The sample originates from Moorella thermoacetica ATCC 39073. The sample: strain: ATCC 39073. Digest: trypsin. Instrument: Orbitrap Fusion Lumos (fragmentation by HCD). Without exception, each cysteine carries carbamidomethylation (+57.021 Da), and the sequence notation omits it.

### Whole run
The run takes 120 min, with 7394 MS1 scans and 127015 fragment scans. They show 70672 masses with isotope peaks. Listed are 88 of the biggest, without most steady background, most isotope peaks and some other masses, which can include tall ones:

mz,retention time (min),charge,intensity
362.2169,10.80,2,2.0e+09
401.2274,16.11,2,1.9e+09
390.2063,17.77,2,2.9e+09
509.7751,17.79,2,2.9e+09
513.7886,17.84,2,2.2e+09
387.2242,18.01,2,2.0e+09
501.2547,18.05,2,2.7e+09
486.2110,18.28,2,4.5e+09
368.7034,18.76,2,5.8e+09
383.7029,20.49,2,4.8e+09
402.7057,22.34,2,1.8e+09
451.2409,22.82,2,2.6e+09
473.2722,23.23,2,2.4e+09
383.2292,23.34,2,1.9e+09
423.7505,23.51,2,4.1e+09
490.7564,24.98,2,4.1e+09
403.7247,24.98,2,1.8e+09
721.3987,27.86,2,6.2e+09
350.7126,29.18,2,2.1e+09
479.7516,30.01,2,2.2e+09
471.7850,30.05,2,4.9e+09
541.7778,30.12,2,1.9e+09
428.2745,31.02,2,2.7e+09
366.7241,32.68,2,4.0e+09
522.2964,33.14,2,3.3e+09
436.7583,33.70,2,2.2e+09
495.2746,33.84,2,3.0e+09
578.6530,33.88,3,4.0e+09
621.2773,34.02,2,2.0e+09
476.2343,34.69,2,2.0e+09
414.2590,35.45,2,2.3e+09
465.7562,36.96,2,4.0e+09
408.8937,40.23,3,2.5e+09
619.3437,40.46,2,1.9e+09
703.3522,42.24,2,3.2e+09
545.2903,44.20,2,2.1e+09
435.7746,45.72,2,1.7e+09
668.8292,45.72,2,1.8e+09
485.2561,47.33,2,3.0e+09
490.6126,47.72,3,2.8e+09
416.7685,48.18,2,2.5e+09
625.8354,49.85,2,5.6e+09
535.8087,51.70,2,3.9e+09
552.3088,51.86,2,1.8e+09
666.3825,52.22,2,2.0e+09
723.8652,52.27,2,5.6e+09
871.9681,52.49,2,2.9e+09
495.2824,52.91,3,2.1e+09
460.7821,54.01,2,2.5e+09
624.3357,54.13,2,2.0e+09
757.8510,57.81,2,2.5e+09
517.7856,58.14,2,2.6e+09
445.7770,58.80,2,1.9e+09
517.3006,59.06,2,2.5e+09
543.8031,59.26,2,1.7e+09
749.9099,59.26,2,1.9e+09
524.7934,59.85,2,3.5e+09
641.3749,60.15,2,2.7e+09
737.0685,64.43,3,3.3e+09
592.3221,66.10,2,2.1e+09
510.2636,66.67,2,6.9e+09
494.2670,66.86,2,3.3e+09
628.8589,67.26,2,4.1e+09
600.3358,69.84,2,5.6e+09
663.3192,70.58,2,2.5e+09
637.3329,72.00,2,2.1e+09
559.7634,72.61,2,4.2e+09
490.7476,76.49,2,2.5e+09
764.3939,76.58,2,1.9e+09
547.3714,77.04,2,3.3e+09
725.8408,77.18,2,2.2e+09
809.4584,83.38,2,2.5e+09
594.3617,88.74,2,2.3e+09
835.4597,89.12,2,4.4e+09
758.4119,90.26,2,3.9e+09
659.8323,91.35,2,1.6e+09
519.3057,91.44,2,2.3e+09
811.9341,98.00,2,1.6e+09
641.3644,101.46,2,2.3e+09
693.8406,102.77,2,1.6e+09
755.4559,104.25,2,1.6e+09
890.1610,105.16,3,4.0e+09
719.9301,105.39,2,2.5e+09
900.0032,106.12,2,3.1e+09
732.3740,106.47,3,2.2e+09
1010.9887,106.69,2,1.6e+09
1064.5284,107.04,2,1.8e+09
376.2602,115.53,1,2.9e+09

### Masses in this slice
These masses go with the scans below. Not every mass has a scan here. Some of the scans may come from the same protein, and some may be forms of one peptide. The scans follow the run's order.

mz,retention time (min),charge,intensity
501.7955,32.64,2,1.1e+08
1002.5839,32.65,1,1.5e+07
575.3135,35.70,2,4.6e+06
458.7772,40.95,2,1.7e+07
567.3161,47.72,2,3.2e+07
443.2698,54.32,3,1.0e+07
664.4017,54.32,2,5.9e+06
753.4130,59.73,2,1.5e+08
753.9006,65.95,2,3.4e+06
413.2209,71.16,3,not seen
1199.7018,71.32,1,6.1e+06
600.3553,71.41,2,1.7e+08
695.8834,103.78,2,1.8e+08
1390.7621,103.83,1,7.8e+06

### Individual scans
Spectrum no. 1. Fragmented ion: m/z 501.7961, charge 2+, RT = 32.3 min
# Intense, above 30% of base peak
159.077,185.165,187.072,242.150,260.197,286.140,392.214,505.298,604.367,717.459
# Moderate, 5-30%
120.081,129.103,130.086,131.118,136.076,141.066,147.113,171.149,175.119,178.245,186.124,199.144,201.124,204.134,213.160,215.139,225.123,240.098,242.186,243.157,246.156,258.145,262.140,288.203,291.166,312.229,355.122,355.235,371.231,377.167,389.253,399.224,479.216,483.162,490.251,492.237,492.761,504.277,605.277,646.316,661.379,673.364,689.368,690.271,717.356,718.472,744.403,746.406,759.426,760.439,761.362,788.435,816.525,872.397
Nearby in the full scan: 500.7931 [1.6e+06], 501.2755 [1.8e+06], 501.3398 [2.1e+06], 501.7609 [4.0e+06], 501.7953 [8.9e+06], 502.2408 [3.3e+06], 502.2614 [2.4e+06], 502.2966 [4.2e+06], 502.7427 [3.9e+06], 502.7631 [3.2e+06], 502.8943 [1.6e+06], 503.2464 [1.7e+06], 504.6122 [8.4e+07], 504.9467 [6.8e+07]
Annotated peaks: 147.11 is y(1) | 204.13 is y(2) | 291.17 is y(3) | 392.21 is y(4) | 505.30 is y(5) | 604.37 is y(6) | 816.53 is y(8) | 187.07 is b(2) | 286.14 is b(3) | 399.22 is b(4) | 129.10 is y(1)-H2O | 130.09 is y(1)-NH3 | 186.12 is y(2)-H2O | 159.08 is a(2) | 258.15 is a(3) | 371.23 is a(4) | 185.17 is int(VI-CO) | 213.16 is int(VI) | 215.14 is int(IT) | 312.23 is int(VIV)
Proposed peptide: GEVIVITSGK (confidence 99%)
Source protein: Septum site-determining protein MinD (Moth_0542, Q2RL17)

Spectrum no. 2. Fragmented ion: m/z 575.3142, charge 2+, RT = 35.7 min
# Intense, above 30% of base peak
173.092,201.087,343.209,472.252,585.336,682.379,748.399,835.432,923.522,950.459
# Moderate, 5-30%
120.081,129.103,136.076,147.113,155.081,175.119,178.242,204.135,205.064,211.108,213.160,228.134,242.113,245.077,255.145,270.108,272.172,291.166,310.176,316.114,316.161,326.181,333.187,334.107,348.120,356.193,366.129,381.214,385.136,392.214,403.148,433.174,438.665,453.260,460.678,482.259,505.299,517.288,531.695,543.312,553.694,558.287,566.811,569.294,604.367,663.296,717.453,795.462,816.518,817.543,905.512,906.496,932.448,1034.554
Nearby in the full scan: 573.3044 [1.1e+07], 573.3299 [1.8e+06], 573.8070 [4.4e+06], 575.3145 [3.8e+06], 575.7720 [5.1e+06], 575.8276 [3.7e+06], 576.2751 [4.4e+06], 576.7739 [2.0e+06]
Relative to scan 1, the neutral mass is about 147.04 Da heavier. The peaks in common include scan 1's y(1), y(2), y(3), y(4), y(5), y(6) and y(8). Moved by the same mass: that scan's b(2) to 334.11 (b(3) here), b(3) to 433.17 (b(4) here).
Annotated peaks: 147.11 is y(1) | 204.14 is y(2) | 291.17 is y(3) | 392.21 is y(4) | 505.30 is y(5) | 604.37 is y(6) | 717.45 is y(7) | 816.52 is y(8) | 205.06 is b(2) | 334.11 is b(3) | 433.17 is b(4) | 129.10 is y(1)-H2O | 270.11 is b(3)-CH4SO | 482.26 is b(5)-CH4SO | 795.46 is b(8)-CH4SO | 543.31 is p-CH4SO 2+
Proposed peptide: M[Oxidation]GEVIVITSGK (confidence 90%)
Source protein: Septum site-determining protein MinD (Moth_0542, Q2RL17)
Probably co-isolated: AEDSYLEAPR, 2+, precursor 575.77. Ions: 175.12 is y(1) | 201.09 is b(2) | 272.17 is y(2) | 316.11 is b(3) | 343.21 is y(3) | 403.15 is b(4) | 472.25 is y(4) | 585.34 is y(5) | 748.40 is y(6) | 835.43 is y(7) | 950.46 is y(8)

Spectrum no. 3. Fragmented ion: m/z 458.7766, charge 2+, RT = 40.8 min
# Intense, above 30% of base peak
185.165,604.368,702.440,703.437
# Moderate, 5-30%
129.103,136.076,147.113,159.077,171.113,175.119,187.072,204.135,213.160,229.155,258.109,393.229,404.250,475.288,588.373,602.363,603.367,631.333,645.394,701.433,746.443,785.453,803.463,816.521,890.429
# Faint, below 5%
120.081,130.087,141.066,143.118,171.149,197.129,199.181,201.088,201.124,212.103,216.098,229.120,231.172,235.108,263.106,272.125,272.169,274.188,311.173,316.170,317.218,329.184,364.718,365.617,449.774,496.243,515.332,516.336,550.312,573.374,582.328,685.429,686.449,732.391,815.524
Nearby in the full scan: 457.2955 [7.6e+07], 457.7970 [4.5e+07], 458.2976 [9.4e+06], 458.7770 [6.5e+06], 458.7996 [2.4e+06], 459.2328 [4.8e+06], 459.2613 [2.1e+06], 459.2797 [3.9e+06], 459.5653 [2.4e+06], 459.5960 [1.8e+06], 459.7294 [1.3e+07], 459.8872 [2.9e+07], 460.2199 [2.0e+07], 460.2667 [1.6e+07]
Annotated peaks: 147.11 is y(1) | 204.14 is y(2) | 317.22 is y(3) | 404.25 is y(4) | 475.29 is y(5) | 588.37 is y(6) | 645.39 is y(7) | 746.44 is y(8) | 803.46 is y(9) | 171.11 is b(2) | 329.18 is b(4) | 129.10 is y(1)-H2O | 130.09 is y(1)-NH3 | 364.72 is y(8)-H2O 2+ | 785.45 is y(9)-H2O | 393.23 is y(9)-H2O 2+ | 311.17 is b(4)-H2O | 582.33 is b(7)-H2O | 143.12 is a(2) | 449.77 is p-H2O 2+ | 216.10 is int(GTG)
Proposed peptide: LGTGLASLGK (confidence 99%)
Source protein: Septum site-determining protein MinD (Moth_0542, Q2RL17)

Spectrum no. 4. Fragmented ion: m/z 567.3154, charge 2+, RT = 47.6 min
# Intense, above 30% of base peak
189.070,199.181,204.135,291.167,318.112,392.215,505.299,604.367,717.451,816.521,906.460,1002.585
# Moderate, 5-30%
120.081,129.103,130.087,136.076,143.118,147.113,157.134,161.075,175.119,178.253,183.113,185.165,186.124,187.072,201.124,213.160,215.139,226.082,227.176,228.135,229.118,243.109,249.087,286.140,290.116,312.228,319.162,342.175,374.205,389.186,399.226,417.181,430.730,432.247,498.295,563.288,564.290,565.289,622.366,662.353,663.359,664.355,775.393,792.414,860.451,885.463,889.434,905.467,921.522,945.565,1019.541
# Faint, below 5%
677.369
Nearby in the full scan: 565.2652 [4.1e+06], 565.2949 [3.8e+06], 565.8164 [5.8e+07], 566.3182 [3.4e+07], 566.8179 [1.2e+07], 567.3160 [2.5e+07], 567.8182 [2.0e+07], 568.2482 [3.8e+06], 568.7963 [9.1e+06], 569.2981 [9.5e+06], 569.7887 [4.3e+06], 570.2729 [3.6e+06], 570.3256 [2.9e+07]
Compared with scan 2, the neutral mass is about 16.00 Da lighter. Recurring here: that scan's y(1), y(2), y(3), y(4), y(5), y(6), y(7) and y(8). Moved by the same mass: scan 2's b(2) to 189.07, b(3) to 318.11, b(4) to 417.18.
Annotated peaks: 147.11 is y(1) | 204.14 is y(2) | 291.17 is y(3) | 392.22 is y(4) | 505.30 is y(5) | 604.37 is y(6) | 717.45 is y(7) | 816.52 is y(8) | 945.57 is y(9) | 1002.59 is y(10) | 189.07 is b(2) | 318.11 is b(3) | 417.18 is b(4) | 129.10 is y(1)-H2O | 130.09 is y(1)-NH3 | 186.12 is y(2)-H2O | 374.21 is y(4)-H2O | 161.08 is a(2) | 290.12 is a(3) | 389.19 is a(4) | 185.17 is int(VI-CO) | 187.07 is int(GE) | 201.12 is int(EV-CO) | 213.16 is int(VI) | 215.14 is int(IT) | 229.12 is int(EV) | 286.14 is int(GEV) | 312.23 is int(VIV) | 399.23 is int(GEVI)
Proposed peptide: MGEVIVITSGK (confidence 99%)
Source protein: Septum site-determining protein MinD (Moth_0542, Q2RL17)
Probably co-isolated: LINQVMLDGK, 2+, precursor 565.82. Ions: 227.18 is b(2) | 319.16 is y(3) | 432.25 is y(4) | 563.29 is y(5) | 662.35 is y(6)

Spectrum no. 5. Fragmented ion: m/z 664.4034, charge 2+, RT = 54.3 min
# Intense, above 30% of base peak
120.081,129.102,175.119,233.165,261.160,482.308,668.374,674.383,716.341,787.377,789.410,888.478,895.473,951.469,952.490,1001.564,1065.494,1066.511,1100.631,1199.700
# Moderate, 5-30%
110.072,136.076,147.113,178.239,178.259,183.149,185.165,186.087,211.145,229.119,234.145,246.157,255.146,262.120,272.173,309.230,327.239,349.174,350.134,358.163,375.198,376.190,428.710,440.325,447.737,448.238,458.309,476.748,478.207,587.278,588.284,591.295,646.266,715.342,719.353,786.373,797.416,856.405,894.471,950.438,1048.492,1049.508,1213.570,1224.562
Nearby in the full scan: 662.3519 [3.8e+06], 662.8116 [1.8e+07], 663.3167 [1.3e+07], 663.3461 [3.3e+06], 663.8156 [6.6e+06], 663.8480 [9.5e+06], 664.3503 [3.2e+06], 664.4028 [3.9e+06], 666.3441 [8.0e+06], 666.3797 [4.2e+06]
Annotated peaks: 175.12 is y(1) | 458.31 is y(4) | 674.38 is y(6) | 789.41 is y(7) | 888.48 is y(8) | 1001.56 is y(9) | 1100.63 is y(10) | 1199.70 is y(11) | 327.24 is b(3) | 440.33 is b(4) | 211.15 is b(2)-NH3 | 309.23 is b(3)-H2O
Proposed peptide: KVVLVDTDIGLR (confidence 99%)
Source protein: Septum site-determining protein MinD (Moth_0542, Q2RL17)
Probably co-isolated: LFNGPEGEPLPR, 2+, precursor 663.35. Ions: 261.16 is b(2) | 272.17 is y(2) | 482.31 is y(4) | 668.37 is y(6) | 715.34 is b(7) | 797.42 is y(7) | 894.47 is y(8)

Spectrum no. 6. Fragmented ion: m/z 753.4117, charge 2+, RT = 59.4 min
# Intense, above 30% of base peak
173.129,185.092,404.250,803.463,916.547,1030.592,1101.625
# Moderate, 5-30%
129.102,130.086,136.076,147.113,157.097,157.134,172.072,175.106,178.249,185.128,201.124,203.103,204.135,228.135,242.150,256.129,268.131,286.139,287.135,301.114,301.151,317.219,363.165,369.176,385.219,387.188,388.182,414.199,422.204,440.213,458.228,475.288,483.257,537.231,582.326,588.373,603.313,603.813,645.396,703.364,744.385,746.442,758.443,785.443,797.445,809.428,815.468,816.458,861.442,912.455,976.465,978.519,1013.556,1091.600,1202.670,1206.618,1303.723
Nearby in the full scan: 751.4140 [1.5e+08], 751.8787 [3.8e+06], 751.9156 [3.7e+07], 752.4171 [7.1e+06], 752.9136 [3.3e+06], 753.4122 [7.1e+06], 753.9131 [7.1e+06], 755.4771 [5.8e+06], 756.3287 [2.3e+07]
Compared with scan 3, the neutral mass is about 589.27 Da heavier. The peaks in common include scan 3's y(2), y(3), y(4), y(5), y(6), y(7), y(8) and y(9).
Annotated peaks: 147.11 is y(1) | 204.14 is y(2) | 317.22 is y(3) | 404.25 is y(4) | 475.29 is y(5) | 588.37 is y(6) | 645.40 is y(7) | 746.44 is y(8) | 803.46 is y(9) | 916.55 is y(10) | 1030.59 is y(11) | 1101.63 is y(12) | 1202.67 is y(13) | 1303.72 is y(14) | 203.10 is b(2) | 703.36 is b(7) | 129.10 is y(1)-H2O | 130.09 is y(1)-NH3 | 1013.56 is y(11)-NH3 | 185.09 is b(2)-H2O | 286.14 is b(3)-H2O | 387.19 is b(4)-H2O | 458.23 is b(5)-H2O | 175.11 is a(2) | 157.13 is int(LA-CO) | 173.13 is int(SL-CO) | 185.13 is int(LA) | 201.12 is int(SL) | 228.14 is int(NL) | 242.15 is int(GLA) | 287.14 is int(TAN) | 388.18 is int(TTAN)
Proposed peptide: TTTTANLGTGLASLGK (confidence 99%)
Source protein: Septum site-determining protein MinD (Moth_0542, Q2RL17)

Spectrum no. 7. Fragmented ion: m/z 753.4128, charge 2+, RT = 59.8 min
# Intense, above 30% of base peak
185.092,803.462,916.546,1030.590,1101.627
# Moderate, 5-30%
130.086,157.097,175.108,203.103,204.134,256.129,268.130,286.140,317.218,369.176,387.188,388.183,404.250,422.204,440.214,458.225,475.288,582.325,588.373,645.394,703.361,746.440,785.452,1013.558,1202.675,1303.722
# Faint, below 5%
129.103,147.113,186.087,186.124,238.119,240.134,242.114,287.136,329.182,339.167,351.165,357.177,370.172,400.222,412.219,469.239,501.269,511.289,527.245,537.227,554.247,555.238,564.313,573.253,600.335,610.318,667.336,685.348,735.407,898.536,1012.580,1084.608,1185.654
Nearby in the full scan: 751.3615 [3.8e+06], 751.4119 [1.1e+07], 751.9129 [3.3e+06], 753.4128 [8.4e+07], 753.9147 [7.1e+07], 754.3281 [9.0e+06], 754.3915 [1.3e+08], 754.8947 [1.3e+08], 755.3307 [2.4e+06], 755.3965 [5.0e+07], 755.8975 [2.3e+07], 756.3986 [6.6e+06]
Same precursor as scan 6 and at about the same time. Recurring here: that scan's y(7), y(8), y(9), y(10), y(11), y(12), y(13) and y(14).
Annotated peaks: 147.11 is y(1) | 204.13 is y(2) | 317.22 is y(3) | 404.25 is y(4) | 475.29 is y(5) | 588.37 is y(6) | 645.39 is y(7) | 746.44 is y(8) | 803.46 is y(9) | 916.55 is y(10) | 1030.59 is y(11) | 1101.63 is y(12) | 1202.68 is y(13) | 1303.72 is y(14) | 203.10 is b(2) | 703.36 is b(7) | 129.10 is y(1)-H2O | 130.09 is y(1)-NH3 | 186.12 is y(2)-H2O | 785.45 is y(9)-H2O | 898.54 is y(10)-H2O | 1012.58 is y(11)-H2O | 1013.56 is y(11)-NH3 | 1084.61 is y(12)-NH3 | 1185.65 is y(13)-NH3 | 185.09 is b(2)-H2O | 286.14 is b(3)-H2O | 387.19 is b(4)-H2O | 458.23 is b(5)-H2O | 573.25 is b(6)-NH3 | 685.35 is b(7)-H2O | 175.11 is a(2) | 186.09 is int(AN) | 287.14 is int(TAN) | 329.18 is int(LGTG) | 388.18 is int(TTAN) | 400.22 is int(TANL)
Proposed peptide: TTTTANLGTGLASLGK (confidence 99%)
Source protein: Septum site-determining protein MinD (Moth_0542, Q2RL17)

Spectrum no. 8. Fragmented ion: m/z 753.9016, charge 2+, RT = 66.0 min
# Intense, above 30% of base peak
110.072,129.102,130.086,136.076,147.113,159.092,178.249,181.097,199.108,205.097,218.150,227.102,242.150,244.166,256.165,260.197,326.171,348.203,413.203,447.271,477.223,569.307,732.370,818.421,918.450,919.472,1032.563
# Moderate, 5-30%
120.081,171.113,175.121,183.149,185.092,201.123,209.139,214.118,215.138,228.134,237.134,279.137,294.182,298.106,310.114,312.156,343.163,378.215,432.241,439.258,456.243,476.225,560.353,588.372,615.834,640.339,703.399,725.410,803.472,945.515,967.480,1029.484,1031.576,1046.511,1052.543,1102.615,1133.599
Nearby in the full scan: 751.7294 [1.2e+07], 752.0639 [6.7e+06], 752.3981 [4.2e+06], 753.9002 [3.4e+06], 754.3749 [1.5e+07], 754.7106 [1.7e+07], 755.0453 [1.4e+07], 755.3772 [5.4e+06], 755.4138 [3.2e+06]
Against scan 7, this peptide measures about 0.98 Da heavier. Recurring here: that scan's y(1), y(6) and y(9). Moved by the same mass: that scan's y(11) to 1031.58, y(12) to 1102.62.
Annotated peaks: 147.11 is y(1) | 588.37 is y(6) | 803.47 is y(9) | 1031.58 is y(11) | 1102.62 is y(12) | 129.10 is y(1)-H2O | 130.09 is y(1)-NH3 | 185.09 is b(2)-H2O
Proposed peptide: TTTTAN[Deamidated]LGTGLASLGK (confidence 70%)
Source protein: Septum site-determining protein MinD (Moth_0542, Q2RL17), if the peptide is right

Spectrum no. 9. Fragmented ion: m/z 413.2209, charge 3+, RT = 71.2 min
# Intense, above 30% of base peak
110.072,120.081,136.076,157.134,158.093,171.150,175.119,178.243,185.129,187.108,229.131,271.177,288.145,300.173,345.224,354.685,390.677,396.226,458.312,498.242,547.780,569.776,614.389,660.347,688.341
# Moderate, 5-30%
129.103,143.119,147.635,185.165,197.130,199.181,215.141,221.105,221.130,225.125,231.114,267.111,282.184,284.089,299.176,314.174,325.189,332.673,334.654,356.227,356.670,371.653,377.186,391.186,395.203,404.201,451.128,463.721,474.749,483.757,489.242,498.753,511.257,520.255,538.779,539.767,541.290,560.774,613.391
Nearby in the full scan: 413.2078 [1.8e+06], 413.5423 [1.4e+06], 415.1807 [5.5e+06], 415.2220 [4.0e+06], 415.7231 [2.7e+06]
Annotated peaks: 175.12 is y(1) | 345.22 is y(3) | 458.31 is y(4) | 356.67 is y(6) 2+ | 463.72 is y(8) 2+ | 520.26 is y(9) 2+ | 158.09 is y(1)-NH3 | 271.18 is y(2)-NH3 | 511.26 is y(9)-H2O 2+ | 171.15 is a(2)
Proposed peptide: VVLVDTDIGLR with a calcium ion in place of two protons (+37.947 Da); the site is not settled (confidence 90%)
Source protein: Septum site-determining protein MinD (Moth_0542, Q2RL17)

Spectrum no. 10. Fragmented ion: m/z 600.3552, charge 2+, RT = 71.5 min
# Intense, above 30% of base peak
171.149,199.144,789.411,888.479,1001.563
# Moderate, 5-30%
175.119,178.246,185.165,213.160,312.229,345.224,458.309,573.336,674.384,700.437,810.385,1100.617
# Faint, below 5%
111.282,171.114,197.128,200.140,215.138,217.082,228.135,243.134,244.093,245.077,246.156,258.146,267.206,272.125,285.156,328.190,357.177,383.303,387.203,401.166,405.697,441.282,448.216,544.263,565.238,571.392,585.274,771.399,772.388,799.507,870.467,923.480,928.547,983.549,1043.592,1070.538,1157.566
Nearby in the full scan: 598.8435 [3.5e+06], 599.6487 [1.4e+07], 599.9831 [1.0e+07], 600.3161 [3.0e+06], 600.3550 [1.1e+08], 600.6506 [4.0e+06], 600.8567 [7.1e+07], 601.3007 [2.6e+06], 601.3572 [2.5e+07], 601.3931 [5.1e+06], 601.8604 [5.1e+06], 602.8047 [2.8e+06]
Compared with scan 9, this peptide measures about 37.95 Da lighter. Recurring here: that scan's y(1), y(3) and y(4).
Annotated peaks: 175.12 is y(1) | 345.22 is y(3) | 458.31 is y(4) | 573.34 is y(5) | 674.38 is y(6) | 789.41 is y(7) | 888.48 is y(8) | 1001.56 is y(9) | 199.14 is b(2) | 312.23 is b(3) | 441.28 is y(4)-NH3 | 771.40 is y(7)-H2O | 772.39 is y(7)-NH3 | 870.47 is y(8)-H2O | 983.55 is y(9)-H2O | 171.15 is a(2) | 171.11 is int(IG) | 185.17 is int(VL-CO) | 213.16 is int(VL) | 217.08 is int(DT) | 328.19 is int(LVD)
Proposed peptide: VVLVDTDIGLR (confidence 99%)
Source protein: Septum site-determining protein MinD (Moth_0542, Q2RL17)
Probably co-isolated: LENLGLSFIPQHSDAR, 3+, precursor 599.65. Ions: 243.13 is b(2) | 246.16 is y(2) | 357.18 is b(3) | 448.22 is y(4) | 585.27 is y(5) | 810.39 is y(7) | 1070.54 is y(9) | 1157.57 is y(10)

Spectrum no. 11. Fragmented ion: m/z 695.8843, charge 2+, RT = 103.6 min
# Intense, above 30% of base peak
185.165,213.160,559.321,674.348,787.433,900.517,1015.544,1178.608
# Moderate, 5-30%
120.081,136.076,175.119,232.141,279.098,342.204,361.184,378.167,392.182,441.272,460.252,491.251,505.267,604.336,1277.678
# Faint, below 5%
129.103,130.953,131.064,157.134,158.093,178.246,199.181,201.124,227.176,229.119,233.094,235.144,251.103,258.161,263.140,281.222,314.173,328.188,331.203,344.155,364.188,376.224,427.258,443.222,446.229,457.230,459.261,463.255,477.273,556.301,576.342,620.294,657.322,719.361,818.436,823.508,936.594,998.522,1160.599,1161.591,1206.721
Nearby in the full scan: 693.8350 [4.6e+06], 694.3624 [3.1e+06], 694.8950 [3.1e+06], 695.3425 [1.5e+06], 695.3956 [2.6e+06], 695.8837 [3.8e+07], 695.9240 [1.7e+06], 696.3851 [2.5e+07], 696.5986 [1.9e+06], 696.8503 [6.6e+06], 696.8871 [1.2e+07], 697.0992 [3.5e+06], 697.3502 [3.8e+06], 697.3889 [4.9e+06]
Annotated peaks: 175.12 is y(1) | 232.14 is y(2) | 361.18 is y(3) | 460.25 is y(4) | 559.32 is y(5) | 674.35 is y(6) | 787.43 is y(7) | 900.52 is y(8) | 1015.54 is y(9) | 1178.61 is y(10) | 1277.68 is y(11) | 213.16 is b(2) | 376.22 is b(3) | 491.25 is b(4) | 604.34 is b(5) | 158.09 is y(1)-NH3 | 344.16 is y(3)-NH3 | 443.22 is y(4)-NH3 | 657.32 is y(6)-NH3 | 998.52 is y(9)-NH3 | 1160.60 is y(10)-H2O | 1161.59 is y(10)-NH3 | 185.17 is a(2) | 463.26 is a(4) | 576.34 is a(5) | 199.18 is int(LI-CO) | 201.12 is int(DL-CO) | 227.18 is int(LI) | 229.12 is int(DL) | 235.14 is int(VY-CO) | 251.10 is int(YD-CO) | 263.14 is int(VY) | 279.10 is int(YD) | 314.17 is int(DVV) | 328.19 is int(IDV) | 342.20 is int(DLI) | 378.17 is int(VYD) | 392.18 is int(YDL) | 427.26 is int(IDVV) | 441.27 is int(LIDV) | 457.23 is int(DLID) | 505.27 is int(YDLI) | 136.08 is Imm-Y
Proposed peptide: IVYDLIDVVEGR (confidence 99%)
Source protein: Septum site-determining protein MinD (Moth_0542, Q2RL17)

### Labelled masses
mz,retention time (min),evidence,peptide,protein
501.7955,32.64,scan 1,GEVIVITSGK,Septum site-determining protein MinD (Q2RL17)
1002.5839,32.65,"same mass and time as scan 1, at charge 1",GEVIVITSGK,Septum site-determining protein MinD (Q2RL17)
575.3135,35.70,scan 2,M[Oxidation]GEVIVITSGK,Septum site-determining protein MinD (Q2RL17)
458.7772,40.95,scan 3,LGTGLASLGK,Septum site-determining protein MinD (Q2RL17)
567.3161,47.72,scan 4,MGEVIVITSGK,Septum site-determining protein MinD (Q2RL17)
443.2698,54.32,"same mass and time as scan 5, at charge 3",KVVLVDTDIGLR,Septum site-determining protein MinD (Q2RL17)
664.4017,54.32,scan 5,KVVLVDTDIGLR,Septum site-determining protein MinD (Q2RL17)
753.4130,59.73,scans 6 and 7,TTTTANLGTGLASLGK,Septum site-determining protein MinD (Q2RL17)
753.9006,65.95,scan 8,TTTTAN[Deamidated]LGTGLASLGK (uncertain),"Septum site-determining protein MinD (Q2RL17), if the peptide is right"
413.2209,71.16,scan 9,"VVLVDTDIGLR and a calcium ion in place of two protons (+37.947 Da), position not fixed by the fragments",Septum site-determining protein MinD (Q2RL17)
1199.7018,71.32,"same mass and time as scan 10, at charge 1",VVLVDTDIGLR,Septum site-determining protein MinD (Q2RL17)
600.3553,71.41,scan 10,VVLVDTDIGLR,Septum site-determining protein MinD (Q2RL17)
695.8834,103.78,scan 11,IVYDLIDVVEGR,Septum site-determining protein MinD (Q2RL17)
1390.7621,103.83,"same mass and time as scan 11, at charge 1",IVYDLIDVVEGR,Septum site-determining protein MinD (Q2RL17)

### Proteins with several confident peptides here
- Scans 1, 2, 3, 4, 5, 6, 7, 9, 10 and 11: 7 peptides of Septum site-determining protein MinD (Moth_0542, Q2RL17). These scans cover residues 1-11, 17-44 and 56-67 of its 263 residues. Scan 8 may belong here too.